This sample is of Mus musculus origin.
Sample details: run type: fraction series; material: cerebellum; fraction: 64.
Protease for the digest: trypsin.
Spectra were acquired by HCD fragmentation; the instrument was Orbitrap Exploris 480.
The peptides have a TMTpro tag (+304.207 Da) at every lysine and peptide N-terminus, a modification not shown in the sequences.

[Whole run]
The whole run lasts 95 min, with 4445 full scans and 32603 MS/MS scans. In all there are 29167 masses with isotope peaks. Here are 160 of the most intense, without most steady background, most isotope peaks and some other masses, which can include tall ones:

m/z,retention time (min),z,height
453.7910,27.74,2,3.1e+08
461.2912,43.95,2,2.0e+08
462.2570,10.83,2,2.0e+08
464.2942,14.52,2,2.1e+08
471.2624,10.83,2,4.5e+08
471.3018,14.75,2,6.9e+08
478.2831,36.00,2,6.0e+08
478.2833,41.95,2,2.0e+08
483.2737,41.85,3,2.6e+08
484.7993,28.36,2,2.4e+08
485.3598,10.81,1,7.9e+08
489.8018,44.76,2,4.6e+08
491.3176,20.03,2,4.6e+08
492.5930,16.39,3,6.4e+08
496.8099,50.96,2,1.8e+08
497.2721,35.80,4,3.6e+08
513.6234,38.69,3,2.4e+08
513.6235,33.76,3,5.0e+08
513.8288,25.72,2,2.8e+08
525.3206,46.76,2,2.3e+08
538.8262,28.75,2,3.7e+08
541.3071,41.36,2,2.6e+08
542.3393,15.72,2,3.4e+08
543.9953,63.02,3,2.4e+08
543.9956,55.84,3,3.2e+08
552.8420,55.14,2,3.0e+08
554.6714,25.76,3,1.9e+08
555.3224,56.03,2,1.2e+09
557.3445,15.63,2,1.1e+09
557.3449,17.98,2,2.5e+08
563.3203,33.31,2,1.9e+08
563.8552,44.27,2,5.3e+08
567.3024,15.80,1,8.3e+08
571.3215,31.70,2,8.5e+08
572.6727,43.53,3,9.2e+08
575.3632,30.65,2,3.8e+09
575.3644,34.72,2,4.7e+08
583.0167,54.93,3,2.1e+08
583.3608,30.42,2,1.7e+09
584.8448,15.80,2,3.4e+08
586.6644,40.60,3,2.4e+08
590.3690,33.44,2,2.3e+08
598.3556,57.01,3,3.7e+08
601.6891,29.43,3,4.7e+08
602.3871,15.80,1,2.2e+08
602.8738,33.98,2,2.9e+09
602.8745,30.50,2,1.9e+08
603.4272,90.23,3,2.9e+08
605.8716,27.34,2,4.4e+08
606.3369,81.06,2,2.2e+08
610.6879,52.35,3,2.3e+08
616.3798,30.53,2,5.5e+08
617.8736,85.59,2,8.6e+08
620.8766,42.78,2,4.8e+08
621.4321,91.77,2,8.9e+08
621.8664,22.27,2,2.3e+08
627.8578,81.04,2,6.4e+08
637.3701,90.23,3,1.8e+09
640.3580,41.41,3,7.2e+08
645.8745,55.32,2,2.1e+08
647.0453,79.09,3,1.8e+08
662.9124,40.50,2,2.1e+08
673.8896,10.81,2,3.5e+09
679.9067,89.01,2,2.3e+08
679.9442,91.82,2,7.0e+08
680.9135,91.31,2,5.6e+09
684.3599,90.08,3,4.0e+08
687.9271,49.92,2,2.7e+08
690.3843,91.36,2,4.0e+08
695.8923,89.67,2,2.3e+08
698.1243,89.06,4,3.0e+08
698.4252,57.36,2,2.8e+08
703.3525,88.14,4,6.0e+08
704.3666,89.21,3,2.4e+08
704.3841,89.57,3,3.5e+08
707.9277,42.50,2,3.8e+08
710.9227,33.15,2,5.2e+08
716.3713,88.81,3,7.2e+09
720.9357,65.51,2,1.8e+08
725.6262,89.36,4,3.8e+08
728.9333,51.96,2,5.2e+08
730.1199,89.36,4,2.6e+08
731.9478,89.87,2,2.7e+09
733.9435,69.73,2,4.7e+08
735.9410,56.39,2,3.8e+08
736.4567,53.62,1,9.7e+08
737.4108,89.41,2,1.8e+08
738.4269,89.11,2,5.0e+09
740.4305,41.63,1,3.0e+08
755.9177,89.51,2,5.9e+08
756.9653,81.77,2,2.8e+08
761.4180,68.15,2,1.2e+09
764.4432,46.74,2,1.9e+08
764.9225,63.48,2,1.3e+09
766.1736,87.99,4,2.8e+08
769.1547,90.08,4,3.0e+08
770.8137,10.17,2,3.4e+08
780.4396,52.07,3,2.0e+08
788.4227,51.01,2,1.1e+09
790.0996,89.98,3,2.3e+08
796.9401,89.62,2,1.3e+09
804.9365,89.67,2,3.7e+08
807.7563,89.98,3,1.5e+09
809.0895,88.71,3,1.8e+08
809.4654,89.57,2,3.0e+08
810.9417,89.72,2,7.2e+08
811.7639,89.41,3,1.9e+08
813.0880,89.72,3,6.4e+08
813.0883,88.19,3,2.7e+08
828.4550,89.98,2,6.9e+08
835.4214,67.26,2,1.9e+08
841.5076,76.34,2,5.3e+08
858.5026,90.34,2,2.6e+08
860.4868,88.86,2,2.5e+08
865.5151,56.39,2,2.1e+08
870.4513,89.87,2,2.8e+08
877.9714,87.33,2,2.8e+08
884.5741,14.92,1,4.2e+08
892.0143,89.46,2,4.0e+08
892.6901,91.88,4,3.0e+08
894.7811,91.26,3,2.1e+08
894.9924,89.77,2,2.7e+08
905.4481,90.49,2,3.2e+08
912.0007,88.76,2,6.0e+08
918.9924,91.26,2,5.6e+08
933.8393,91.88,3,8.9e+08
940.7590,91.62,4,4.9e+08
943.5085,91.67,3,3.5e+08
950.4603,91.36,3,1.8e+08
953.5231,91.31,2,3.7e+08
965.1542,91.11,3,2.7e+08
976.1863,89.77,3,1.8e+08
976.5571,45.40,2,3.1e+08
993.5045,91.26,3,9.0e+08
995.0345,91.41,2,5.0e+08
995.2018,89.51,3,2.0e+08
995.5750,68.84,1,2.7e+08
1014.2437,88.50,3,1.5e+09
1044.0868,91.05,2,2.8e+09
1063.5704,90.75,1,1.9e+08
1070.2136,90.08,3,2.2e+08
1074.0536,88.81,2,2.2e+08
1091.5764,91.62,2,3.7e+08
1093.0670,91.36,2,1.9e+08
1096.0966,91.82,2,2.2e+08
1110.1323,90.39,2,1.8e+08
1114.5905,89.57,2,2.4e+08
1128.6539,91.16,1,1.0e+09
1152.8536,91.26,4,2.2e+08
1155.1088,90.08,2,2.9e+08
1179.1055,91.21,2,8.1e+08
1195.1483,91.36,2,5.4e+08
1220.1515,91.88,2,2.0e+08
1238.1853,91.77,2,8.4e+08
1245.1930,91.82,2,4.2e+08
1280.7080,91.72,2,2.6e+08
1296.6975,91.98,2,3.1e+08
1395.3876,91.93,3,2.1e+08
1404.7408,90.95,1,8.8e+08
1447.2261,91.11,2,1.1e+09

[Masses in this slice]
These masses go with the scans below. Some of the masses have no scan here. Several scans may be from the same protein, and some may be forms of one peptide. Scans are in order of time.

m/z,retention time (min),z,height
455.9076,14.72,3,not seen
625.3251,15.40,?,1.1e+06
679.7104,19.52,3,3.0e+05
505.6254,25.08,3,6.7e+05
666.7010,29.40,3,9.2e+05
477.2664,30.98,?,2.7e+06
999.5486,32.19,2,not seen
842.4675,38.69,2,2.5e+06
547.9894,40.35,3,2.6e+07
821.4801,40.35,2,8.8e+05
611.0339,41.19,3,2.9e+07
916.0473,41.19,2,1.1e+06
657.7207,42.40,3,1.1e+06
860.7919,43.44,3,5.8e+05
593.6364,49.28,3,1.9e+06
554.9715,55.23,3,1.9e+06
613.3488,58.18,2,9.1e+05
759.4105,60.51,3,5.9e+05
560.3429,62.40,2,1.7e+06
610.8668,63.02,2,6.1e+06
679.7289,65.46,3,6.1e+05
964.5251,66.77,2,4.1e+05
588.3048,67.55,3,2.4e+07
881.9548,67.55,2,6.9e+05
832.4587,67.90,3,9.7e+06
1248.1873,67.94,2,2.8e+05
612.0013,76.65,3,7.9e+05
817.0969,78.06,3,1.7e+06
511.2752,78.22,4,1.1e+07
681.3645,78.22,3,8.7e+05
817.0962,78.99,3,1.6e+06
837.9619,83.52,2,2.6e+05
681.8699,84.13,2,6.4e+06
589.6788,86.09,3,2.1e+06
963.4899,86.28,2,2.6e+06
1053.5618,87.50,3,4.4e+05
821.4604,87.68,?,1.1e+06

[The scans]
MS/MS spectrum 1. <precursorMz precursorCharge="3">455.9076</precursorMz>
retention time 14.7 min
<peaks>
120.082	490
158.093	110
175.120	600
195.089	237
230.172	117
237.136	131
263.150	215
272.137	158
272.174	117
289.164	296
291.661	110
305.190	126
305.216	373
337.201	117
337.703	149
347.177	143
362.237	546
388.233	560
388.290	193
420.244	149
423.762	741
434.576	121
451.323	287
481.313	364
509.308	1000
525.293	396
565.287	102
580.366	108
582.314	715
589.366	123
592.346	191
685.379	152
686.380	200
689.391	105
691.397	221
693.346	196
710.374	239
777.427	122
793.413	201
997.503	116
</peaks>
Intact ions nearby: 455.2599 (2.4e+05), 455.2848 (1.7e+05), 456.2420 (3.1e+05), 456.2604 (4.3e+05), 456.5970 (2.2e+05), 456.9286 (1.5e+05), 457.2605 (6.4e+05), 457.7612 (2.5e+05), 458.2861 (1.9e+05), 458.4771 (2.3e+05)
Top candidate: GFM[Oxidation]QGHVNR
Estimated confidence: almost certain
Not ruled out: -
From: ATP-dependent DNA/RNA helicase DHX36 (Dhx36, Q8VHK9)
Explained peaks: immonium F at 120.08, y1-NH3 at 158.09, y1 at 175.12, int. GH at 195.09, int. HV at 237.14, y4²⁺ at 263.15, y2-NH3 at 272.14, y2 at 289.16, y5²⁺ at 291.66, intact tag at 305.22, y6-NH3²⁺ at 347.18, b1 at 362.24, y3 at 388.23, precursor-CH4SO³⁺ at 434.58, a2 at 481.31, b2 at 509.31, y4 at 525.29, y5-NH3 at 565.29, y5 at 582.31, b3-CH4SO at 592.35, y6-NH3 at 693.35, y6 at 710.37, b5-CH4SO at 777.43, y7-CH4SO at 793.41

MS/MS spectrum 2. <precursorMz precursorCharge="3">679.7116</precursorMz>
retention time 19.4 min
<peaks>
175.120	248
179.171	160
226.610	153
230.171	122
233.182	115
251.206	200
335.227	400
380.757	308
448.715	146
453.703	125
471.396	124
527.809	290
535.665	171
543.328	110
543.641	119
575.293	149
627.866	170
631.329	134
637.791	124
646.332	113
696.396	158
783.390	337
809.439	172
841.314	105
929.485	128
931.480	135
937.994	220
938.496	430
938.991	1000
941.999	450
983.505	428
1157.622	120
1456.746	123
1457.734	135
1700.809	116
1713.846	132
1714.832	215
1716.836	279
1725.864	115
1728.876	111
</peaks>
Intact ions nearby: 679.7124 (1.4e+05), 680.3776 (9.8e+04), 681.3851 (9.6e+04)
Top candidate: DSKDSLHANTANR
Estimated confidence: almost certain
Not ruled out: -
From: Voltage-dependent calcium channel gamma-2 subunit (Cacng2, O88602)
Explained peaks: y1 at 175.12, b4²⁺ at 527.81, y5 at 575.29, b6²⁺ at 627.87, y6 at 646.33, b7²⁺ at 696.40, y7 at 783.39, y12²⁺ at 809.44, y9 at 983.51

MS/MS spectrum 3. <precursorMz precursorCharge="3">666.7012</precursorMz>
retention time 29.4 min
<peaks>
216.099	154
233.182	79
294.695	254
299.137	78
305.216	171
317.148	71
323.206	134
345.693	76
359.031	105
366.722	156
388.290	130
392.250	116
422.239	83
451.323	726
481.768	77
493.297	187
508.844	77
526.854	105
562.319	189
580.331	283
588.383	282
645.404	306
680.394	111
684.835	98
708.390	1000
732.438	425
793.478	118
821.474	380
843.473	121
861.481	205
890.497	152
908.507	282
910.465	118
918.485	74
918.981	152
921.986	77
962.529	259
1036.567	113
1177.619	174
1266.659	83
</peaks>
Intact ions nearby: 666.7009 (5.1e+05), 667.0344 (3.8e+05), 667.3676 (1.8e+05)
Top candidate: STSQLSQTESGHK
Estimated confidence: almost certain
Not ruled out: -
From: Regulating synaptic membrane exocytosis protein 1 (Rims1, Q99NE5)
Explained peaks: int. SQ at 216.10, y2²⁺ at 294.70, int. TSQ-H2O at 299.14, intact tag at 305.22, int. TSQ at 317.15, y3²⁺ at 323.21, y4²⁺ at 366.72, b1 at 392.25, y5-H2O²⁺ at 422.24, y1 at 451.32, y6²⁺ at 481.77, b2 at 493.30, b3-H2O at 562.32, b3 at 580.33, y2 at 588.38, y3 at 645.40, a4 at 680.39, b4 at 708.39, y4 at 732.44, a5 at 793.48, b5 at 821.47, y5-H2O at 843.47, y5 at 861.48, b6-H2O at 890.50, b6 at 908.51, y6 at 962.53, b7 at 1036.57, y8 at 1177.62, b9 at 1266.66

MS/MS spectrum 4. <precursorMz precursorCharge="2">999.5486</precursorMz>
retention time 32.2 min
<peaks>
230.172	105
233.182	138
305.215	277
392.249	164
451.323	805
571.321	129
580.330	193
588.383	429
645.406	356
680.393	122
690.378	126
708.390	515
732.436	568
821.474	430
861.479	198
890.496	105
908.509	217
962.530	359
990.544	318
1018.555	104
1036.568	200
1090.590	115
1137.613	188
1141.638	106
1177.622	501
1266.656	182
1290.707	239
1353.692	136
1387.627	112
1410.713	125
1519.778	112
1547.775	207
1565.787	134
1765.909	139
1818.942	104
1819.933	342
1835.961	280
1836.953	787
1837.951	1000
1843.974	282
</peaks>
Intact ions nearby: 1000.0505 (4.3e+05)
The same neutral mass as scan 3, in a different charge state, but 3 min later. The peaks in common include scan 3's b9, y1, y2, y3, y4, y5, y6 and y8.
Top candidate: STSQLSQTESGHK
Estimated confidence: almost certain
Not ruled out: -
From: Regulating synaptic membrane exocytosis protein 1 (Rims1, Q99NE5)
Explained peaks: intact tag at 305.22, b1 at 392.25, y1 at 451.32, b3 at 580.33, y2 at 588.38, y3 at 645.41, a4 at 680.39, b4-H2O at 690.38, b4 at 708.39, y4 at 732.44, b5 at 821.47, y5 at 861.48, b6-H2O at 890.50, b6 at 908.51, y6 at 962.53, precursor-H2O²⁺ at 990.54, b7-H2O at 1018.56, b7 at 1036.57, y7 at 1090.59, b8 at 1137.61, y8 at 1177.62, b9 at 1266.66, y9 at 1290.71, b10 at 1353.69, b11 at 1410.71, a12 at 1519.78, b12 at 1547.78

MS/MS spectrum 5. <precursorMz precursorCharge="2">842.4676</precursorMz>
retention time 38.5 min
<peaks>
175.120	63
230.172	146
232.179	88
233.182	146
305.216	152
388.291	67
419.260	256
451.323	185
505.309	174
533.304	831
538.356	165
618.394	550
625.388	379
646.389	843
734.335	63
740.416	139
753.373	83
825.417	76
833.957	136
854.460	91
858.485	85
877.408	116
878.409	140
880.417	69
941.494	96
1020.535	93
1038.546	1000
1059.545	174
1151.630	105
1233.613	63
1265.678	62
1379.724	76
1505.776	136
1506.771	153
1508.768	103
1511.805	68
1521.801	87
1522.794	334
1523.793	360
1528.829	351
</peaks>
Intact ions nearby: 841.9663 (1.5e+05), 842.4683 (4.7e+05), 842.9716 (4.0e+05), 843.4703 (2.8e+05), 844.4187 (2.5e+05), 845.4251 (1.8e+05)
Top candidate: NNLPSNDSSK
Estimated confidence: almost certain
Not ruled out: -
From: Nucleolar transcription factor 1 (Ubtf, P25976)
Explained peaks: intact tag at 305.22, b1 at 419.26, y1 at 451.32, a2 at 505.31, b2 at 533.30, y2 at 538.36, a3 at 618.39, y3 at 625.39, b3 at 646.39, y4 at 740.42, precursor-NH3²⁺ at 833.96, y5 at 854.46, y6 at 941.49, y7-H2O at 1020.54, y7 at 1038.55, b7 at 1059.55, y8 at 1151.63, b9 at 1233.61, y9 at 1265.68

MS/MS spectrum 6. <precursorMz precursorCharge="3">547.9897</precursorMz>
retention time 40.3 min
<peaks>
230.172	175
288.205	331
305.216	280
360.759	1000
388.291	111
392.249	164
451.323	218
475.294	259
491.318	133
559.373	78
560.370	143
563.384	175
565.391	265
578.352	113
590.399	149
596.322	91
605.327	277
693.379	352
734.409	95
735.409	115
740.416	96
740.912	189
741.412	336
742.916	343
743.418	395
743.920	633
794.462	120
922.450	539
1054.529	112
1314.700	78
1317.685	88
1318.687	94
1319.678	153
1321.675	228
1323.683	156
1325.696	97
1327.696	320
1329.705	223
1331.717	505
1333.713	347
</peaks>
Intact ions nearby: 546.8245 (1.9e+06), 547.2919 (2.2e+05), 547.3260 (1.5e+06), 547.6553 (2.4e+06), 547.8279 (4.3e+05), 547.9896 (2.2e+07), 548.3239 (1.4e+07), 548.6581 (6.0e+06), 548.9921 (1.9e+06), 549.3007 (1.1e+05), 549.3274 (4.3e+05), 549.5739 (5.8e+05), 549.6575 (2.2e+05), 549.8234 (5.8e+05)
Top candidate: SVSDNDIRK
Estimated confidence: almost certain
Not ruled out: -
From: Transitional endoplasmic reticulum ATPase (Vcp, Q01853)
Explained peaks: intact tag at 305.22, y3²⁺ at 360.76, b1 at 392.25, y1 at 451.32, y5²⁺ at 475.29, b2 at 491.32, b3 at 578.35, y2-NH3 at 590.40, b8²⁺ at 596.32, b4 at 693.38, b6 at 922.45

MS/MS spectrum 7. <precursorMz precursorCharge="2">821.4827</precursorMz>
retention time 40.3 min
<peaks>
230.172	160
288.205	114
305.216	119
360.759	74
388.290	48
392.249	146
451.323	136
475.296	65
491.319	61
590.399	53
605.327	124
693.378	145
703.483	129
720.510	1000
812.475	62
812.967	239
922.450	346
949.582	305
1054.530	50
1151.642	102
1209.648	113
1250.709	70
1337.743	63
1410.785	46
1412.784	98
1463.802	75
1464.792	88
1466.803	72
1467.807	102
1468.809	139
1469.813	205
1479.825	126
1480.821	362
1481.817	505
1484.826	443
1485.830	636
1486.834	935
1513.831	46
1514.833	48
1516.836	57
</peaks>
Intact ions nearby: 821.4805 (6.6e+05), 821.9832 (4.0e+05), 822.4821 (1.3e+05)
The same neutral mass as scan 6, at another charge and at about the same time. The peaks in common include scan 6's b1, b2, b4, b6, y1 and y5²⁺.
Top candidate: SVSDNDIRK
Estimated confidence: almost certain
Not ruled out: -
From: Transitional endoplasmic reticulum ATPase (Vcp, Q01853)
Explained peaks: intact tag at 305.22, b1 at 392.25, y1 at 451.32, y5²⁺ at 475.30, b2 at 491.32, y2-NH3 at 590.40, b4 at 693.38, y3-NH3 at 703.48, y3 at 720.51, precursor-H2O²⁺ at 812.48, precursor-NH3²⁺ at 812.97, b6 at 922.45, y5 at 949.58, y7 at 1151.64, y8 at 1250.71

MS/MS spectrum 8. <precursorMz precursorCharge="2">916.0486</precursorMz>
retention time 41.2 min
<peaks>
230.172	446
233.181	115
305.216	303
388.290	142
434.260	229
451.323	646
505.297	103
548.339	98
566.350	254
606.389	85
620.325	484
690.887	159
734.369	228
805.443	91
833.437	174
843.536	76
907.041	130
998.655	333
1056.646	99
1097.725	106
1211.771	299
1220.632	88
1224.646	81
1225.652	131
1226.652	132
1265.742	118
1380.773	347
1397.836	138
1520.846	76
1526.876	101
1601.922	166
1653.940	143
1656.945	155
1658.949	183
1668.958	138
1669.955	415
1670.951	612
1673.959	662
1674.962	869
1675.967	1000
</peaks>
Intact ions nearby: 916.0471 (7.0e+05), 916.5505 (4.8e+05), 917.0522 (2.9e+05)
Top candidate: EADNVKDK
Estimated confidence: almost certain
Not ruled out: -
From: Protein canopy homolog 2 (Cnpy2, Q9QXT0)
Explained peaks: intact tag at 305.22, b1 at 434.26, y1 at 451.32, b2 at 505.30, y2-H2O at 548.34, y2 at 566.35, y5²⁺ at 606.39, b3 at 620.33, b7²⁺ at 690.89, b4 at 734.37, a5 at 805.44, b5 at 833.44, precursor-H2O²⁺ at 907.04, y3 at 998.66, y4 at 1097.73, y5 at 1211.77, b6 at 1265.74, b7 at 1380.77, y7 at 1397.84

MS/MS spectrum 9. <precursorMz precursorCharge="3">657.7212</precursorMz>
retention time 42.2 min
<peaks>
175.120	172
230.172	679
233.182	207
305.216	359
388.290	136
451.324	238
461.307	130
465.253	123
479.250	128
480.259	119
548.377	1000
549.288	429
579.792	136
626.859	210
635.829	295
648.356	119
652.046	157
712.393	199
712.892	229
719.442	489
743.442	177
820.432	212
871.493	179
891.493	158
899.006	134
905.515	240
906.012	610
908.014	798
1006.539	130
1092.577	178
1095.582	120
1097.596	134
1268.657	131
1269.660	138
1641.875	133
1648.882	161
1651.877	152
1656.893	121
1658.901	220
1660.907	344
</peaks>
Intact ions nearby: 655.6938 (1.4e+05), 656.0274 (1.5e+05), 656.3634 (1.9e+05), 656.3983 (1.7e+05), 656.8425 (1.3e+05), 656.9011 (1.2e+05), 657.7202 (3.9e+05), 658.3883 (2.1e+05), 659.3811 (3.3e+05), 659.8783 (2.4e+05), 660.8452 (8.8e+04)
Top candidate: EDVKGDGNPK
Estimated confidence: almost certain
Not ruled out: -
From: Solute carrier family 12 member 5 (Slc12a5, Q91V14)
Explained peaks: intact tag at 305.22, y1 at 451.32, y2 at 548.38, b2 at 549.29, b6²⁺ at 626.86, b3 at 648.36, precursor-NH3³⁺ at 652.05, b8²⁺ at 712.39, b8²⁺ isotope at 712.89, y4 at 719.44, y6 at 891.49

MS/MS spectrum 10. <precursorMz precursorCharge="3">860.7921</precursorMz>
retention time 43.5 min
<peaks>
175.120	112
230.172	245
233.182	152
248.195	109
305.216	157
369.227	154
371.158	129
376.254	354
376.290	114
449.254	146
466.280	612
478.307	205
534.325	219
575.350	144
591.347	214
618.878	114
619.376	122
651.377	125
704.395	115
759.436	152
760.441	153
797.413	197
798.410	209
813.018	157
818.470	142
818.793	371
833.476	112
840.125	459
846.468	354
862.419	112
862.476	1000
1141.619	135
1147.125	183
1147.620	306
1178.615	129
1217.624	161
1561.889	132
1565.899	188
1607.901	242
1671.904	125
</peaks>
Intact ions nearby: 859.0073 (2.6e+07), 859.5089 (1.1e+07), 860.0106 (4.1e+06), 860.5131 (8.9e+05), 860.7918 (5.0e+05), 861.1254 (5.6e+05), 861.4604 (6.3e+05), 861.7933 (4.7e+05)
Top candidate: AGTGPASPSADAM[Oxidation]TM[Oxidation]KPPPR
Estimated confidence: highly likely
Not ruled out: -
From: Contactin-2 (Cntn2, Q61330)
Explained peaks: y1 at 175.12, intact tag at 305.22, y3 at 369.23, int. PSAD at 371.16, b1 at 376.25, y4-NH3 at 449.25, y4 at 466.28, b3 at 534.33, b4 at 591.35, b6 at 759.44, a7 at 818.47, b7 at 846.47

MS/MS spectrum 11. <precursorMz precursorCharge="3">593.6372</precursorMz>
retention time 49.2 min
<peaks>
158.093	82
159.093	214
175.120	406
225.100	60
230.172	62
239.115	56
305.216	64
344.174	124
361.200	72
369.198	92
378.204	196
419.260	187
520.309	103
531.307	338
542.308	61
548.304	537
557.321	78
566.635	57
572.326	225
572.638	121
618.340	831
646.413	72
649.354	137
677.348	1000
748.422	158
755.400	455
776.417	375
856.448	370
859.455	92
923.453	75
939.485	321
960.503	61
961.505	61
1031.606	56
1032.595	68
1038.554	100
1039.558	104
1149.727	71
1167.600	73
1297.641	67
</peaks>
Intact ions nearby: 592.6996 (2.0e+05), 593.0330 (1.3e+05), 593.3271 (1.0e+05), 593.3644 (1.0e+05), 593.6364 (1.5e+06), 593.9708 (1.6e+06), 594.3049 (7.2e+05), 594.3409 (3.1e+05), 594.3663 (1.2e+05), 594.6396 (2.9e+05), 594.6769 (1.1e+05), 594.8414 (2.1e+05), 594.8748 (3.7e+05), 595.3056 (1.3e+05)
Top candidate: NEEVM[Oxidation]THSGLWR
Estimated confidence: almost certain
Not ruled out: -
From: Voltage-dependent calcium channel gamma-2 subunit (Cacng2, O88602) (or a close relative)
Explained peaks: y1-NH3 at 158.09, immonium W at 159.09, y1 at 175.12, int. HS at 225.10, int. TH at 239.12, intact tag at 305.22, y2-NH3 at 344.17, y2 at 361.20, y6-H2O²⁺ at 369.20, y6²⁺ at 378.20, b1 at 419.26, a2 at 520.31, y4 at 531.31, b2 at 548.30, y5 at 618.34, a3 at 649.35, b3 at 677.35, a4 at 748.42, y6 at 755.40, b4 at 776.42, y7 at 856.45, b5-CH4SO at 859.46, b5 at 923.45, y8-CH4SO at 939.49, b6-CH4SO at 960.50, b6-CH4SO isotope at 961.51, y9-CH4SO at 1038.55, y9-CH4SO isotope at 1039.56, y10-CH4SO at 1167.60

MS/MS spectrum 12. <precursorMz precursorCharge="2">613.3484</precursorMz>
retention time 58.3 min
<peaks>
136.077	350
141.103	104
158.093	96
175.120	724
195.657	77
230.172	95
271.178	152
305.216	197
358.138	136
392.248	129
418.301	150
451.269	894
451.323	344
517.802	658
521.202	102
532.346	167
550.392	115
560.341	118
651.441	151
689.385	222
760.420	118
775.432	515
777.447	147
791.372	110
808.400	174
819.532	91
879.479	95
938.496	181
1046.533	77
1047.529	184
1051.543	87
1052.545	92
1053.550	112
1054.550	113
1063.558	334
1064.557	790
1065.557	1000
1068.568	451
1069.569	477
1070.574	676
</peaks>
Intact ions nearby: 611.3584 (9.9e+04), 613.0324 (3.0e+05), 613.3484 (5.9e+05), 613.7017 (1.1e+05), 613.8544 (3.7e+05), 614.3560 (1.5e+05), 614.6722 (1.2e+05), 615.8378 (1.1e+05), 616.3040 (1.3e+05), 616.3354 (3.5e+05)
Top candidate: INQDYIR
Estimated confidence: almost certain
Not ruled out: -
From: S1 RNA-binding domain-containing protein 1 (Srbd1, Q497V5)
Explained peaks: immonium Y at 136.08, y1-NH3 at 158.09, y1 at 175.12, y2-NH3 at 271.18, intact tag at 305.22, int. NQD at 358.14, b1 at 418.30, y3 at 451.27, int. NQDY at 521.20, b2 at 532.35, b4 at 775.43, y6-NH3 at 791.37, y6 at 808.40, b5 at 938.50

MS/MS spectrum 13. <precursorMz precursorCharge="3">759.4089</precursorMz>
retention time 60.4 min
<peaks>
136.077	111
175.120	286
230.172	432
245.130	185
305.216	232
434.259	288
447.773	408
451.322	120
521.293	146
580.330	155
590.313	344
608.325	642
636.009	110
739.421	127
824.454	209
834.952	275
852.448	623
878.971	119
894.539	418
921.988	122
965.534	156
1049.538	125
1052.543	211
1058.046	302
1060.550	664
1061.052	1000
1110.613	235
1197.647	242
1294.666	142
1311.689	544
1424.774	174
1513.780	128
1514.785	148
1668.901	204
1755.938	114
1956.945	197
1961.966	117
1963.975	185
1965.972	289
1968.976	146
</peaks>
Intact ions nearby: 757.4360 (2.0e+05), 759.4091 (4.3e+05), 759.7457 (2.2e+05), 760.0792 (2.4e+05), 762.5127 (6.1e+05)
Top candidate: ESSPFINSTDTEKGR
Estimated confidence: almost certain
Not ruled out: -
From: Solute carrier family 12 member 5 (Slc12a5, Q91V14)
Explained peaks: y1 at 175.12, int. PF at 245.13, intact tag at 305.22, b1 at 434.26, y5²⁺ at 447.77, b2 at 521.29, a3 at 580.33, b3-H2O at 590.31, b3 at 608.33, a5 at 824.45, y12²⁺ at 834.95, b5 at 852.45, y5 at 894.54, y14²⁺ at 921.99, b6 at 965.53, y7 at 1110.61, y8 at 1197.65, y9-NH3 at 1294.67, y9 at 1311.69, y10 at 1424.77, y12 at 1668.90, y13 at 1755.94

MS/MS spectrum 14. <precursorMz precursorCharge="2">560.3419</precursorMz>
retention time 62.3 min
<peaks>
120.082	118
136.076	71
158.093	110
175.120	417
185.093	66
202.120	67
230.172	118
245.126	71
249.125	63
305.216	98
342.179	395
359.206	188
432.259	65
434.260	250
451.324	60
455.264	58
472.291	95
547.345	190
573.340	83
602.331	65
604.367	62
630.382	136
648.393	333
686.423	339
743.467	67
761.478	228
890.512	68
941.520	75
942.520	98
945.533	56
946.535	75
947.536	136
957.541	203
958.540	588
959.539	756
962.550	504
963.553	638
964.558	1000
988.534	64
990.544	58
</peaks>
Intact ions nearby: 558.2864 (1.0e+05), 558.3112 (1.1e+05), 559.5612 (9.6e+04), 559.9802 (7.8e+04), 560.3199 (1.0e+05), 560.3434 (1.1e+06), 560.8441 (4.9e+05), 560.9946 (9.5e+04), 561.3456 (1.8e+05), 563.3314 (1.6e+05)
Top candidate: EITLPSR
Estimated confidence: highly likely
Not ruled out: EITIPSR - less likely
Mass alone cannot separate the I and L versions.
From: Disintegrin and metalloproteinase domain-containing protein 23 (Adam23, Q9R1V7) (or a close relative)
Explained peaks for the first candidate: y1-NH3 at 158.09, y1 at 175.12, y2-NH3 at 245.13, intact tag at 305.22, y3-NH3 at 342.18, y3 at 359.21, b1 at 434.26, y4-NH3 at 455.26, y4 at 472.29, b2 at 547.35, y5 at 573.34, b3-H2O at 630.38, b3 at 648.39, y6 at 686.42, b4-H2O at 743.47, b4 at 761.48

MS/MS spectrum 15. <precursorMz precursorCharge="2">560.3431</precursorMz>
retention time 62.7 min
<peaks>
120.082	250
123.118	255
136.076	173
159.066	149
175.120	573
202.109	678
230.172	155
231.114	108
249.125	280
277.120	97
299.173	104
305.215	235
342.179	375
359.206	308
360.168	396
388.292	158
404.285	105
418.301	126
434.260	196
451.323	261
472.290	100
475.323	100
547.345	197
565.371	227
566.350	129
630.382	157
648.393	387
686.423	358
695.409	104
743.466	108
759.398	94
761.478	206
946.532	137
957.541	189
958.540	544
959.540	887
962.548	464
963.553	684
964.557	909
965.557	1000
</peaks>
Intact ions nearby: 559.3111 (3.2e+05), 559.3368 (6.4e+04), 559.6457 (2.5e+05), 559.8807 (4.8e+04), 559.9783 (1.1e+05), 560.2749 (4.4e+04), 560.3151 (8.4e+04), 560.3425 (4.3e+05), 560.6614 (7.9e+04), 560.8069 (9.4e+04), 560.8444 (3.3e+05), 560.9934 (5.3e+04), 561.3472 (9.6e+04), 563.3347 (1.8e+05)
Same precursor as scan 14 and at about the same time. Recurring here: scan 14's b1, b2, b3, b4, y1, y3, y4 and y6.
Top candidate: EITLPSR
Estimated confidence: more likely than not
Not ruled out: EITIPSR - less likely
Mass alone cannot separate the I and L versions.
From: Disintegrin and metalloproteinase domain-containing protein 23 (Adam23, Q9R1V7) (or a close relative)
Explained peaks for the first candidate: y1 at 175.12, intact tag at 305.22, y3-NH3 at 342.18, y3 at 359.21, b1 at 434.26, y4 at 472.29, b2 at 547.35, b3-H2O at 630.38, b3 at 648.39, y6 at 686.42, b4-H2O at 743.47, b4 at 761.48

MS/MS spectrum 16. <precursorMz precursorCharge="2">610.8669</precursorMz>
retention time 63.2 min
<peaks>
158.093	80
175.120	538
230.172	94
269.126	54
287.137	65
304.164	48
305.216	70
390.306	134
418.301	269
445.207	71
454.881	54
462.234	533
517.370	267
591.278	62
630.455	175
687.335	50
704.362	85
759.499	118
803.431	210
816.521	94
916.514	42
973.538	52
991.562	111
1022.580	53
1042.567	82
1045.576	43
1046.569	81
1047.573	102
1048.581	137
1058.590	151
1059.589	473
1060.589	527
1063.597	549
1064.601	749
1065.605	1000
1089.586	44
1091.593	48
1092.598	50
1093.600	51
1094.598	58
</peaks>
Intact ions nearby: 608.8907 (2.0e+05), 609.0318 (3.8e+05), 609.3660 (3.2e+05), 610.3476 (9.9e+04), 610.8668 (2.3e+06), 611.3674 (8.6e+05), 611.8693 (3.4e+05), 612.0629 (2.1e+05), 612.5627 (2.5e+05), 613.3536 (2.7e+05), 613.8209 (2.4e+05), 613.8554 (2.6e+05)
Top candidate: IVLEGTER
Estimated confidence: almost certain
Not ruled out: -
From: Guanine nucleotide exchange factor C9orf72 homolog (C9orf72, Q6DFW0)
Explained peaks: y1-NH3 at 158.09, y1 at 175.12, y2-NH3 at 287.14, y2 at 304.16, intact tag at 305.22, a1 at 390.31, b1 at 418.30, y4-NH3 at 445.21, y4 at 462.23, b2 at 517.37, y5 at 591.28, b3 at 630.46, y6-NH3 at 687.34, y6 at 704.36, b4 at 759.50, y7 at 803.43, b5 at 816.52

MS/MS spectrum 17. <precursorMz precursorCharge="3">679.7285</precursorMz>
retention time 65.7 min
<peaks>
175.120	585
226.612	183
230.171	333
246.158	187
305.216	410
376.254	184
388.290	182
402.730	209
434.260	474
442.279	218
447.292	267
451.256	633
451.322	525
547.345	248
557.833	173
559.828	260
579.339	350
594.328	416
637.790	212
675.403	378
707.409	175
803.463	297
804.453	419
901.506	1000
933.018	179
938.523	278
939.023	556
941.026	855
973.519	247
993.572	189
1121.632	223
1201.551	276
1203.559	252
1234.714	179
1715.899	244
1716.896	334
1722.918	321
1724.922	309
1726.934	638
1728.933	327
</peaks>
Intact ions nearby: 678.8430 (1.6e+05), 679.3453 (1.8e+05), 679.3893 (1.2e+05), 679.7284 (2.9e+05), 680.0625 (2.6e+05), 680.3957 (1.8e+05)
Top candidate: ELQQLQQEKER
Estimated confidence: almost certain
Not ruled out: -
From: Nitric oxide-associated protein 1 (Noa1, Q9JJG9)
Explained peaks: y1 at 175.12, intact tag at 305.22, b1 at 434.26, b2 at 547.35, b3 at 675.40, b4 at 803.46, y5 at 993.57, y6 at 1121.63, y7 at 1234.71

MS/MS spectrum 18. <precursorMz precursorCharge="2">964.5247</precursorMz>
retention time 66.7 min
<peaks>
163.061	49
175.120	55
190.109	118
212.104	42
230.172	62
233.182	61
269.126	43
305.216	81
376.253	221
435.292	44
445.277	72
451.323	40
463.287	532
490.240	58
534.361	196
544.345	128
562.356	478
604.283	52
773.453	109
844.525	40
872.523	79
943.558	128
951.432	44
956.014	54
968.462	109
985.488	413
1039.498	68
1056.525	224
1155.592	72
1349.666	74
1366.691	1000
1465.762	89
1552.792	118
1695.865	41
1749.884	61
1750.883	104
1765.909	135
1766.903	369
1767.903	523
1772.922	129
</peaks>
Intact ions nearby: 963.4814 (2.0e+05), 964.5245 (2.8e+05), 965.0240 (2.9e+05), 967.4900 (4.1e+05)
Top candidate: ASVPNVAPGNINGGGGSR
Estimated confidence: almost certain
Not ruled out: -
From: Contactin-6 (Cntn6, Q9JMB8)
Explained peaks: y1 at 175.12, int. PN at 212.10, int. PGN at 269.13, intact tag at 305.22, b1 at 376.25, a2 at 435.29, b2-H2O at 445.28, b2 at 463.29, y6 at 490.24, a3 at 534.36, b3-H2O at 544.35, b3 at 562.36, y7 at 604.28, b5 at 773.45, a6 at 844.53, b6 at 872.52, b7 at 943.56, precursor-NH3²⁺ at 956.01, y11-NH3 at 968.46, y11 at 985.49, y12-NH3 at 1039.50, y12 at 1056.53, y13 at 1155.59, y15-NH3 at 1349.67, y15 at 1366.69, y16 at 1465.76, y17 at 1552.79

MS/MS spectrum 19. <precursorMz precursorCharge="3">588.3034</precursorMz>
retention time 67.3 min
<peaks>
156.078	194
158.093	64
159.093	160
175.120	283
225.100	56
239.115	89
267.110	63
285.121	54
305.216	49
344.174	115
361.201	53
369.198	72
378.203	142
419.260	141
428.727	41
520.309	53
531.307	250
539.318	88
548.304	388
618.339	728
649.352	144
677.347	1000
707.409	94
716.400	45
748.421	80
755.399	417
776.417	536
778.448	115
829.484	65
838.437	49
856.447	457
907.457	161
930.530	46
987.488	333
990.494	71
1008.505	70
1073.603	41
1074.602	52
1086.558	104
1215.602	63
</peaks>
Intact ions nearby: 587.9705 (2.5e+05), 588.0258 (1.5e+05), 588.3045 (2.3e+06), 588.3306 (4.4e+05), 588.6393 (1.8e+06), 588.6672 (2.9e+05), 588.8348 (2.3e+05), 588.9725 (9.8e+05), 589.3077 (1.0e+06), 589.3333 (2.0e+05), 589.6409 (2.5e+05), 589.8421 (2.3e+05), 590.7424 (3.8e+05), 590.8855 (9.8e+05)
Compared with scan 11, this peptide measures about 16.00 Da lighter. Recurring here: that scan's b4, y1, y2, y4, y5, y6, y6²⁺ and y7. Moved by the same mass: that scan's b5 to 907.46.
Top candidate: NEEVMTHSGLWR
Estimated confidence: almost certain
Not ruled out: -
From: Voltage-dependent calcium channel gamma-2 subunit (Cacng2, O88602) (or a close relative)
Explained peaks: y1-NH3 at 158.09, immonium W at 159.09, y1 at 175.12, int. HS at 225.10, int. TH at 239.12, intact tag at 305.22, y2-NH3 at 344.17, y2 at 361.20, y6-H2O²⁺ at 369.20, y6²⁺ at 378.20, b1 at 419.26, y7²⁺ at 428.73, a2 at 520.31, y4 at 531.31, b2 at 548.30, y5 at 618.34, a3 at 649.35, b3 at 677.35, a4 at 748.42, y6 at 755.40, b4 at 776.42, y7-H2O at 838.44, y7 at 856.45, b5 at 907.46, y8 at 987.49, b6-H2O at 990.49, b6 at 1008.51, y9 at 1086.56, y10 at 1215.60

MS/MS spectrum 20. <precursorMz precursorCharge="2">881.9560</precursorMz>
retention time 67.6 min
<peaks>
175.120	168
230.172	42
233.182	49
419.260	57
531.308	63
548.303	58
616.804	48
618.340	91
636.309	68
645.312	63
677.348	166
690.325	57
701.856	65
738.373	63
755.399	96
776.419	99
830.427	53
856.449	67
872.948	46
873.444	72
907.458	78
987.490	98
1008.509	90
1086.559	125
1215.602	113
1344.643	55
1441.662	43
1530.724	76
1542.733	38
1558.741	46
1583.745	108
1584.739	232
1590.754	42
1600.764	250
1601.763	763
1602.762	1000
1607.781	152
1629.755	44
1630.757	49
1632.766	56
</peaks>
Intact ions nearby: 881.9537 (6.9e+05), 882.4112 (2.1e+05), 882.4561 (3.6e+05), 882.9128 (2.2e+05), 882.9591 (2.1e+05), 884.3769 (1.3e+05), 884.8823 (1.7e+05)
Same neutral mass as scan 19, at another charge and at about the same time. The peaks in common include that scan's y1, y4, y5, y6, y7, y8, y9 and y10.
Top candidate: NEEVMTHSGLWR
Estimated confidence: almost certain
Not ruled out: -
From: Voltage-dependent calcium channel gamma-2 subunit (Cacng2, O88602) (or a close relative)
Explained peaks: y1 at 175.12, b1 at 419.26, y4 at 531.31, b2 at 548.30, b8²⁺ at 616.80, y5 at 618.34, b9-H2O²⁺ at 636.31, b9²⁺ at 645.31, b3 at 677.35, b10²⁺ at 701.86, y6-NH3 at 738.37, y6 at 755.40, b4 at 776.42, y7 at 856.45, precursor-H2O²⁺ at 872.95, precursor-NH3²⁺ at 873.44, b5 at 907.46, y8 at 987.49, b6 at 1008.51, y9 at 1086.56, y10 at 1215.60, y11 at 1344.64

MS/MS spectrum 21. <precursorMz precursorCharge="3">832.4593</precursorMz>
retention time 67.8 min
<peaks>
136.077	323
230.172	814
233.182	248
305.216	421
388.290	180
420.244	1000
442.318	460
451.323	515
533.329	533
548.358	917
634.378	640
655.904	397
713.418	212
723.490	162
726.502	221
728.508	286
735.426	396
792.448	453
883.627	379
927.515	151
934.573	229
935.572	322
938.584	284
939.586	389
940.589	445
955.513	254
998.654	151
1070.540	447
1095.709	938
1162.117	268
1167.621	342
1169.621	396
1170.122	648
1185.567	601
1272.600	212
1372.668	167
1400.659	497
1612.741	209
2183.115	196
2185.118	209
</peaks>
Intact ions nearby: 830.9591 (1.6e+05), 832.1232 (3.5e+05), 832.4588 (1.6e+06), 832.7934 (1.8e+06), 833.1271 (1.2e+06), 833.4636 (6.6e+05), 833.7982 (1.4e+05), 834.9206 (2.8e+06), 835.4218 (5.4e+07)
Top candidate: DLTTGYDDSQPDKK
Estimated confidence: almost certain
Not ruled out: -
From: Phosphopentomutase (Pgm2, Q7TSV4)
Explained peaks: immonium Y at 136.08, intact tag at 305.22, b1 at 420.24, y2²⁺ at 442.32, y1 at 451.32, b2 at 533.33, y4²⁺ at 548.36, b3 at 634.38, y6²⁺ at 655.90, y7²⁺ at 713.42, b4 at 735.43, b5 at 792.45, y2 at 883.63, a6 at 927.52, b6 at 955.51, y3 at 998.65, b7 at 1070.54, y4 at 1095.71, b8 at 1185.57, b9 at 1272.60, a10 at 1372.67, b10 at 1400.66, b12 at 1612.74

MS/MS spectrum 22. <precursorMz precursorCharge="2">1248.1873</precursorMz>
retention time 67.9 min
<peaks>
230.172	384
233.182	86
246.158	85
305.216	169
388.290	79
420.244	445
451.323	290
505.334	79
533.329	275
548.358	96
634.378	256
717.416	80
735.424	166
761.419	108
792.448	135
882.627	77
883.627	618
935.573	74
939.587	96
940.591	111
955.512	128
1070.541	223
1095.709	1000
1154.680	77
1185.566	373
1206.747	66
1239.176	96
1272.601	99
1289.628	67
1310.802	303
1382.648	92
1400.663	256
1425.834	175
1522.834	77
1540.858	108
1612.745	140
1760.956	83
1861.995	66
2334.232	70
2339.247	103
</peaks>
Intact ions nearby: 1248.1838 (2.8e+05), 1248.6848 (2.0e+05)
Same neutral mass as scan 21, in a different charge state and at about the same time. The peaks in common include scan 21's b7, b8, b9, b10, b12, y1, y2 and y4.
Top candidate: DLTTGYDDSQPDKK
Estimated confidence: almost certain
Not ruled out: -
From: Phosphopentomutase (Pgm2, Q7TSV4)
Explained peaks: intact tag at 305.22, b1 at 420.24, y1 at 451.32, a2 at 505.33, b2 at 533.33, b3 at 634.38, b4-H2O at 717.42, b4 at 735.42, b5 at 792.45, y2 at 883.63, b6 at 955.51, b7 at 1070.54, y4 at 1095.71, b8 at 1185.57, y5-NH3 at 1206.75, precursor-H2O²⁺ at 1239.18, b9 at 1272.60, y6 at 1310.80, b10-H2O at 1382.65, b10 at 1400.66, y7 at 1425.83, y8-H2O at 1522.83, y8 at 1540.86, b12 at 1612.75, y10 at 1760.96, y11 at 1862.00

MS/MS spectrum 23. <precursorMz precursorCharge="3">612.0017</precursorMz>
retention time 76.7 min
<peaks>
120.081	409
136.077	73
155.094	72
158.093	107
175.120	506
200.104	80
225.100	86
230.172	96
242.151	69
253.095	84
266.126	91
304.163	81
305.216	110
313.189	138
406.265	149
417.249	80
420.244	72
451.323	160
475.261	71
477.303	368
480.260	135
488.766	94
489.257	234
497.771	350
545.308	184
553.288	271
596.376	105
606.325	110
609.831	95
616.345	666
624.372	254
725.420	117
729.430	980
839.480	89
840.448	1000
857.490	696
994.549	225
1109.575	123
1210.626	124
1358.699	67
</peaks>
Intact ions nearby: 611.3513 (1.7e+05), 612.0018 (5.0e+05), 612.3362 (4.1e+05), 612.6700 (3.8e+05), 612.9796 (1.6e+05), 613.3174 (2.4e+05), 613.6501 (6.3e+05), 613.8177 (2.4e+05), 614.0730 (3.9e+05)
Top candidate: TAFTDHQLAQLER
Estimated confidence: almost certain
Not ruled out: -
From: BarH-like 1 homeobox protein (Barhl1, P63157)
Explained peaks: immonium F at 120.08, y1-NH3 at 158.09, y1 at 175.12, int. AQ at 200.10, int. DH-CO at 225.10, int. QL at 242.15, int. DH at 253.10, int. HQ at 266.13, y2 at 304.16, intact tag at 305.22, int. QLA at 313.19, b1 at 406.27, y3 at 417.25, y7-H2O²⁺ at 420.24, b2 at 477.30, b6²⁺ at 489.26, y4 at 545.31, b7²⁺ at 553.29, a3 at 596.38, precursor-NH3³⁺ at 606.33, b8²⁺ at 609.83, y5 at 616.35, b3 at 624.37, b4 at 725.42, y6 at 729.43, y7-H2O at 839.48, b5 at 840.45, y7 at 857.49, y8 at 994.55, y9 at 1109.58, y10 at 1210.63

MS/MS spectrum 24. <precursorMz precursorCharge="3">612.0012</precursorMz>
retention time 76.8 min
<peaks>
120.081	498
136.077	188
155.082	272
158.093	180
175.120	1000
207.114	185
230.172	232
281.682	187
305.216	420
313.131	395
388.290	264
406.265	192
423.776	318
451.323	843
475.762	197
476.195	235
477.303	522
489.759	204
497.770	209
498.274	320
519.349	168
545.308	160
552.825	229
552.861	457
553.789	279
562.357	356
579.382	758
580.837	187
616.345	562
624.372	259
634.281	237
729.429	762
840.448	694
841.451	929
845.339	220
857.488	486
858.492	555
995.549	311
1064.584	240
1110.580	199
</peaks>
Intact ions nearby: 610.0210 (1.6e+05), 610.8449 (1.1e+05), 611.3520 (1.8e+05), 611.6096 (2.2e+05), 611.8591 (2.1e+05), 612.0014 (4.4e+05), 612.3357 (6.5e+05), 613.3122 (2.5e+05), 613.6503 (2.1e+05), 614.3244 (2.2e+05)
Same precursor as scan 23 and at about the same time. Shared peaks include scan 23's b2, b3, b5, y1, y4, y5, y6 and y7.
Top candidate: TAFTDHQLAQLER
Estimated confidence: almost certain
Not ruled out: -
From: BarH-like 1 homeobox protein (Barhl1, P63157)
Explained peaks: immonium F at 120.08, y1-NH3 at 158.09, y1 at 175.12, intact tag at 305.22, b1 at 406.27, b2 at 477.30, y4 at 545.31, y5 at 616.35, b3 at 624.37, y6 at 729.43, b5 at 840.45, y7 at 857.49

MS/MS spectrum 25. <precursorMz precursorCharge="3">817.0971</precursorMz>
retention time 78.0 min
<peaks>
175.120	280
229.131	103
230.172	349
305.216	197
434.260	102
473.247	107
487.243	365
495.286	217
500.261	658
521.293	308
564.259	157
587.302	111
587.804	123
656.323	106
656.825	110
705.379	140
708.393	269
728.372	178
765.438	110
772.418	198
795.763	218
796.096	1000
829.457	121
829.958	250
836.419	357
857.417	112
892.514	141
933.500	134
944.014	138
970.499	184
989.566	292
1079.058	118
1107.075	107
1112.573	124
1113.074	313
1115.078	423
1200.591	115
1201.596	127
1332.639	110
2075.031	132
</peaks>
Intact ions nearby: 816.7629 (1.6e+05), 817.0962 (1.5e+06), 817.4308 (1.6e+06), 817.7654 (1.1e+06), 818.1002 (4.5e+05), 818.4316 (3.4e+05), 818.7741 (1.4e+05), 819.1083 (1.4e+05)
Top candidate: TDKTMTELEIDM[Oxidation]NQR
Estimated confidence: highly likely
Not ruled out: -
From: Ubiquitin carboxyl-terminal hydrolase 5 (Usp5, P56399)
Explained peaks: y1 at 175.12, intact tag at 305.22, y4-CH4SO at 500.26, b2 at 521.29, y4 at 564.26, b7²⁺ at 708.39, y6-CH4SO at 728.37, precursor-CH4SO³⁺ at 795.76, b9²⁺ at 829.46, y7-CH4SO at 857.42, y8-CH4SO at 970.50, y10-CH4SO at 1200.59, y10-CH4SO isotope at 1201.60

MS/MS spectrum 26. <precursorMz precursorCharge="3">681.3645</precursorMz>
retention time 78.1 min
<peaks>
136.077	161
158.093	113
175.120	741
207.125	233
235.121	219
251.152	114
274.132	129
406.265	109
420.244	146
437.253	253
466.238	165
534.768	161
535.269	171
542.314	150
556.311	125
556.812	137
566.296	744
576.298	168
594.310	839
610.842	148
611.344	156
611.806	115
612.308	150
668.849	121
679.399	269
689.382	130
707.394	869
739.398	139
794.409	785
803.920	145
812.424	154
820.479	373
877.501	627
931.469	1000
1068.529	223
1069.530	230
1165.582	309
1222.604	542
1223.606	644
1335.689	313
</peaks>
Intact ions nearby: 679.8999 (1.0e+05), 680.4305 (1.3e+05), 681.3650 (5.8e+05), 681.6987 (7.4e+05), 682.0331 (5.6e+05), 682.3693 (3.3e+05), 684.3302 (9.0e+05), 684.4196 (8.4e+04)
Top candidate: DSSILGPHHLDEYVR
Estimated confidence: almost certain
Not ruled out: -
From: Voltage-dependent P/Q-type calcium channel subunit alpha-1A (Cacna1a, P97445)
Explained peaks: immonium Y at 136.08, y1-NH3 at 158.09, y1 at 175.12, int. PH-CO at 207.13, int. PH at 235.12, int. HL at 251.15, b1 at 420.24, y3 at 437.25, y7²⁺ at 466.24, y8²⁺ at 534.77, y8²⁺ isotope at 535.27, b8²⁺ at 556.31, b8²⁺ isotope at 556.81, y4 at 566.30, b3-H2O at 576.30, b3 at 594.31, y10²⁺ at 611.81, y10²⁺ isotope at 612.31, a4 at 679.40, b4-H2O at 689.38, b4 at 707.39, y6 at 794.41, b5 at 820.48, b6 at 877.50, y7 at 931.47, y8 at 1068.53, y8 isotope at 1069.53, y9 at 1165.58, y10 at 1222.60, y10 isotope at 1223.61, y11 at 1335.69

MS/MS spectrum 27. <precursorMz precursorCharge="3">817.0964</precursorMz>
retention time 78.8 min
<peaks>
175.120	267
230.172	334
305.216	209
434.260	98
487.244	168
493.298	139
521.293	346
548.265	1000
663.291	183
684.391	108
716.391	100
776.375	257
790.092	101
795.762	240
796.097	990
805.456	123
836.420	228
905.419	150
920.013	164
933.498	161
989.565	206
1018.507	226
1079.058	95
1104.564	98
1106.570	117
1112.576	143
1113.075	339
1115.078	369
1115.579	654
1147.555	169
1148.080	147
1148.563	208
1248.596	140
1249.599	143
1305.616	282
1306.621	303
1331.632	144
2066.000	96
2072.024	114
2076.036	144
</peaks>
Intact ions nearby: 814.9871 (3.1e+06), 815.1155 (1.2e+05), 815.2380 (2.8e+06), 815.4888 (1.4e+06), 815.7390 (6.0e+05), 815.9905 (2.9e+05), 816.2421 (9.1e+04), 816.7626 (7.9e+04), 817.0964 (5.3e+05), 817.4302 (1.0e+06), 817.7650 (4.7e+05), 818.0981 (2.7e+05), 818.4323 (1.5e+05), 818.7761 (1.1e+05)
Top candidate: TDKTM[Oxidation]TELEIDMNQR
Estimated confidence: almost certain
Not ruled out: -
From: Ubiquitin carboxyl-terminal hydrolase 5 (Usp5, P56399)
Explained peaks: y1 at 175.12, intact tag at 305.22, a2 at 493.30, b2 at 521.29, y4 at 548.27, y5 at 663.29, b7²⁺ at 716.39, y6 at 776.38, precursor-CH4SO³⁺ at 795.76, y7 at 905.42, y8 at 1018.51, y9 at 1147.56, y9 isotope at 1148.56, y10 at 1248.60, y10 isotope at 1249.60, y11-CH4SO at 1331.63

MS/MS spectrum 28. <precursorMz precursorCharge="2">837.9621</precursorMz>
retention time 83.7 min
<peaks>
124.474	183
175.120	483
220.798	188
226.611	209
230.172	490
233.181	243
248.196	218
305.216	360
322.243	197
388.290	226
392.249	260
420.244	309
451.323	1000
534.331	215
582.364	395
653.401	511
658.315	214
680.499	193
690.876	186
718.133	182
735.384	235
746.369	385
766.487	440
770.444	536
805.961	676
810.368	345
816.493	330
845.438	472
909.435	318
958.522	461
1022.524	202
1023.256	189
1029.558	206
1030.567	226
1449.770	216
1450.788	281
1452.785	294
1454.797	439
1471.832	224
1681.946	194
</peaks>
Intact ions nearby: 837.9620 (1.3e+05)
Top candidate: DM[Oxidation]NEVLAMK
Estimated confidence: almost certain
Not ruled out: -
From: Ankyrin repeat and MYND domain-containing protein 2 (Ankmy2, Q3TPE9)
Explained peaks: intact tag at 305.22, a1 at 392.25, b1 at 420.24, y1 at 451.32, y2 at 582.36, y3 at 653.40, b4-CH4SO at 746.37, y4 at 766.49, precursor-CH4SO²⁺ at 805.96, b4 at 810.37, b5-CH4SO at 845.44, b5 at 909.44, b6-CH4SO at 958.52, b6 at 1022.52, b7-CH4SO at 1029.56, b7-CH4SO isotope at 1030.57

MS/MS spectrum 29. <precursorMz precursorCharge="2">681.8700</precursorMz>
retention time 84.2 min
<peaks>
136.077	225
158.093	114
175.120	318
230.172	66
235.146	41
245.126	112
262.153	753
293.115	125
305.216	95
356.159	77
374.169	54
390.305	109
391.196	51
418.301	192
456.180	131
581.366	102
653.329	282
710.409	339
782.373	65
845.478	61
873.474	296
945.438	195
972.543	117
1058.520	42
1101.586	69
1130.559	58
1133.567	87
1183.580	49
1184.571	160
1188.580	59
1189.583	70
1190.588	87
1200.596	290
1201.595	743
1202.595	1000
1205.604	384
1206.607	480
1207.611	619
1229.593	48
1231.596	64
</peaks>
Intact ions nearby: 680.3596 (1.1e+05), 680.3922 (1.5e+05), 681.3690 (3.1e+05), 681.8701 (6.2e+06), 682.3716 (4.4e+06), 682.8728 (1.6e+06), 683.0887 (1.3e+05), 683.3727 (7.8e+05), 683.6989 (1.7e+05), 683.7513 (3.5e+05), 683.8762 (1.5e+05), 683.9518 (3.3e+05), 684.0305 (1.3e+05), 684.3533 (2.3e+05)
Top candidate: IYEYVESR
Estimated confidence: almost certain
Not ruled out: -
From: U4/U6 small nuclear ribonucleoprotein Prp31 (Prpf31, Q8CCF0)
Explained peaks: immonium Y at 136.08, y1-NH3 at 158.09, y1 at 175.12, y2-NH3 at 245.13, y2 at 262.15, int. YE at 293.12, intact tag at 305.22, y3-NH3 at 374.17, a1 at 390.31, y3 at 391.20, b1 at 418.30, int. YEY at 456.18, b2 at 581.37, y5 at 653.33, b3 at 710.41, y6 at 782.37, a4 at 845.48, b4 at 873.47, y7 at 945.44, b5 at 972.54, b6 at 1101.59

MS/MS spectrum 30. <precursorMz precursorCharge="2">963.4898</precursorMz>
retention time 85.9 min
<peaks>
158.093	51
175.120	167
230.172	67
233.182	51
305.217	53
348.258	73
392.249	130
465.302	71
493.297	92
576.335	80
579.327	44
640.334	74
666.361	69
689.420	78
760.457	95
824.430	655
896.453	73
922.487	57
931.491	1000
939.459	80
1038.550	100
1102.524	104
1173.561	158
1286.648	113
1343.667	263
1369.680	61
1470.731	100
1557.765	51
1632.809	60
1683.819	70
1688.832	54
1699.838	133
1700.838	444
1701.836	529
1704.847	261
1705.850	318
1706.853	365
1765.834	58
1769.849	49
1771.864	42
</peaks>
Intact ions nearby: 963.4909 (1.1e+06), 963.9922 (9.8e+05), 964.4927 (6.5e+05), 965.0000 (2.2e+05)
Top candidate: STM[Oxidation]LAYDASSIQYR
Estimated confidence: almost certain
Not ruled out: -
From: Gamma-aminobutyric acid receptor subunit beta-2 (Gabrb2, P63137)
Explained peaks: y1-NH3 at 158.09, y1 at 175.12, intact tag at 305.22, b1 at 392.25, a2 at 465.30, b2 at 493.30, b3-CH4SO at 576.34, y4 at 579.33, b3 at 640.33, y5 at 666.36, b4-CH4SO at 689.42, b5-CH4SO at 760.46, y7 at 824.43, precursor-CH4SO²⁺ at 931.49, y8 at 939.46, b7-CH4SO at 1038.55, y9 at 1102.52, y10 at 1173.56, y11 at 1286.65, y12-CH4SO at 1369.68, y13-CH4SO at 1470.73

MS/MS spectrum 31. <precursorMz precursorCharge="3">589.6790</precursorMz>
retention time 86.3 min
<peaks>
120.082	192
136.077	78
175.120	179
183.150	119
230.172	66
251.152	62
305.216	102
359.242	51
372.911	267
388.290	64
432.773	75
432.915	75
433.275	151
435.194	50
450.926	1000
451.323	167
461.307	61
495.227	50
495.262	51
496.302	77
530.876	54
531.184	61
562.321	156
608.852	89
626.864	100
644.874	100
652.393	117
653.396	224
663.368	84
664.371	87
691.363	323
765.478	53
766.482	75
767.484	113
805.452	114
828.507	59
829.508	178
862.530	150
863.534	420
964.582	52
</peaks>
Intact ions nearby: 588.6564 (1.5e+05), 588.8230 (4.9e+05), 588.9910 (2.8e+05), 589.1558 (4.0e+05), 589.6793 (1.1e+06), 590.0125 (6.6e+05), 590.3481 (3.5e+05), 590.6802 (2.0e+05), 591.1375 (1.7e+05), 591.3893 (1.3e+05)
Top candidate: QEELTPLGVHLAR
Estimated confidence: almost certain
Not ruled out: -
From: ATP-dependent DNA/RNA helicase DHX36 (Dhx36, Q8VHK9)
Explained peaks: y1 at 175.12, intact tag at 305.22, y3 at 359.24, b1 at 433.28, y4 at 496.30, b2 at 562.32, y6 at 652.39, a3 at 663.37, b3 at 691.36, y7 at 765.48, y8 at 862.53

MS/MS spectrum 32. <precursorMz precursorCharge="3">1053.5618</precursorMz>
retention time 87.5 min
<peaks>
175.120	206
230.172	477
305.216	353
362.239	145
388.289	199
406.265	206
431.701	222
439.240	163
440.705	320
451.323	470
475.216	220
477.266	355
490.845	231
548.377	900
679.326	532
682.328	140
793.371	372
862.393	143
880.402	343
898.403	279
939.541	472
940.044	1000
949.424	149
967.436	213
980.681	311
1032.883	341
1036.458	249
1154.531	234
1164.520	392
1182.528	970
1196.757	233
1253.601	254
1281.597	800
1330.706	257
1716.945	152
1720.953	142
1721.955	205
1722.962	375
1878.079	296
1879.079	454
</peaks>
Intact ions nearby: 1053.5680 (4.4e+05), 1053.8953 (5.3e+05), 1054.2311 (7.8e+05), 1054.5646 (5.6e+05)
Top candidate: GDSDNSSSQVPPMLQDTDKPK
Estimated confidence: almost certain
Not ruled out: -
From: Protein LYRIC (Mtdh, Q80WJ7)
Explained peaks: intact tag at 305.22, b1 at 362.24, int. PPML at 439.24, y1 at 451.32, b2 at 477.27, y3²⁺ at 490.85, y2 at 548.38, b4 at 679.33, int. PPMLQD at 682.33, b5 at 793.37, b6-H2O at 862.39, b6 at 880.40, y11²⁺ at 939.54, y11²⁺ isotope at 940.04, b7-H2O at 949.42, b7 at 967.44, y3 at 980.68, b8-H2O at 1036.46, a9 at 1154.53, b9-H2O at 1164.52, b9 at 1182.53, y5 at 1196.76, a10 at 1253.60, b10 at 1281.60, y11 at 1878.08, y11 isotope at 1879.08

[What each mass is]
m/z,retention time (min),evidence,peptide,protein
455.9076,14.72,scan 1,GFM[Oxidation]QGHVNR,Dhx36
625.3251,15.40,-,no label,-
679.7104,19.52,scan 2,DSKDSLHANTANR,Cacng2
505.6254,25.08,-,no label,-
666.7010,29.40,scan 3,STSQLSQTESGHK,Rims1
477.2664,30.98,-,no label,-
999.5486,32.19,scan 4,STSQLSQTESGHK,Rims1
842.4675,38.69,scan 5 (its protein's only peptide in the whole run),NNLPSNDSSK,Ubtf (rests on one peptide)
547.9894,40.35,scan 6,SVSDNDIRK,Vcp
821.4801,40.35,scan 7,SVSDNDIRK,Vcp
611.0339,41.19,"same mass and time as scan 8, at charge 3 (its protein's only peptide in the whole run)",EADNVKDK,Cnpy2 (rests on one peptide)
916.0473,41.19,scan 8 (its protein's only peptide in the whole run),EADNVKDK,Cnpy2 (rests on one peptide)
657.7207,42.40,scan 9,EDVKGDGNPK,Slc12a5
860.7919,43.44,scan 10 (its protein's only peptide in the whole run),AGTGPASPSADAM[Oxidation]TM[Oxidation]KPPPR,Cntn2 (rests on one peptide)
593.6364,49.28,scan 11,NEEVM[Oxidation]THSGLWR,Cacng2 (or a close relative)
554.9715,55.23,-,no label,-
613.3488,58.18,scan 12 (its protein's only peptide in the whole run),INQDYIR,Srbd1 (rests on one peptide)
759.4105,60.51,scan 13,ESSPFINSTDTEKGR,Slc12a5
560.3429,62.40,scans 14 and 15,EITLPSR,Adam23 (or a close relative)
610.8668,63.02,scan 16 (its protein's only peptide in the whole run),IVLEGTER,C9orf72 (rests on one peptide)
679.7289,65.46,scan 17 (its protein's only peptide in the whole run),ELQQLQQEKER,Noa1 (rests on one peptide)
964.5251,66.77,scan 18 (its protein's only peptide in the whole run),ASVPNVAPGNINGGGGSR,Cntn6 (rests on one peptide)
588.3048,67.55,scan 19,NEEVMTHSGLWR,Cacng2 (or a close relative)
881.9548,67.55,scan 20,NEEVMTHSGLWR,Cacng2 (or a close relative)
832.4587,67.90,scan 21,DLTTGYDDSQPDKK,Pgm2
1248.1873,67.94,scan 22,DLTTGYDDSQPDKK,Pgm2
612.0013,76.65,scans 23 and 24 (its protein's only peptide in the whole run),TAFTDHQLAQLER,Barhl1 (rests on one peptide)
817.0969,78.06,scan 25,TDKTMTELEIDM[Oxidation]NQR,Usp5
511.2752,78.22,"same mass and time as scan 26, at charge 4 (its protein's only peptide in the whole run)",DSSILGPHHLDEYVR,Cacna1a (rests on one peptide)
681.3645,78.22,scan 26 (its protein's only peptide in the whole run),DSSILGPHHLDEYVR,Cacna1a (rests on one peptide)
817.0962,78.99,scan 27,TDKTM[Oxidation]TELEIDMNQR,Usp5
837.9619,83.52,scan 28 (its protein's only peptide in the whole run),DM[Oxidation]NEVLAMK,Ankmy2 (rests on one peptide)
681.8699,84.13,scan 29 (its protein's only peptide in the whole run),IYEYVESR,Prpf31 (rests on one peptide)
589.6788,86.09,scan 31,QEELTPLGVHLAR,Dhx36
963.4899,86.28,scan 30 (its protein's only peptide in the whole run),STM[Oxidation]LAYDASSIQYR,Gabrb2 (rests on one peptide)
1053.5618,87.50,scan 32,GDSDNSSSQVPPMLQDTDKPK,Mtdh
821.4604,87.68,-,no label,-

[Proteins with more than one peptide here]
- Scans 1 and 31: 2 peptides of ATP-dependent DNA/RNA helicase DHX36 (Dhx36, Q8VHK9). These scans cover residues 414-422 and 676-688 of its 1001 residues.
- Scans 2, 11, 19 and 20: 2 peptides of Voltage-dependent calcium channel gamma-2 subunit (Cacng2, O88602). These scans cover residues 54-65 and 306-318 of its 323 residues. 1 of the peptides could also come from a close relative.
- Scans 9 and 13: 2 peptides of Solute carrier family 12 member 5 (Slc12a5, Q91V14). These scans cover residues 37-61 of its 1138 residues.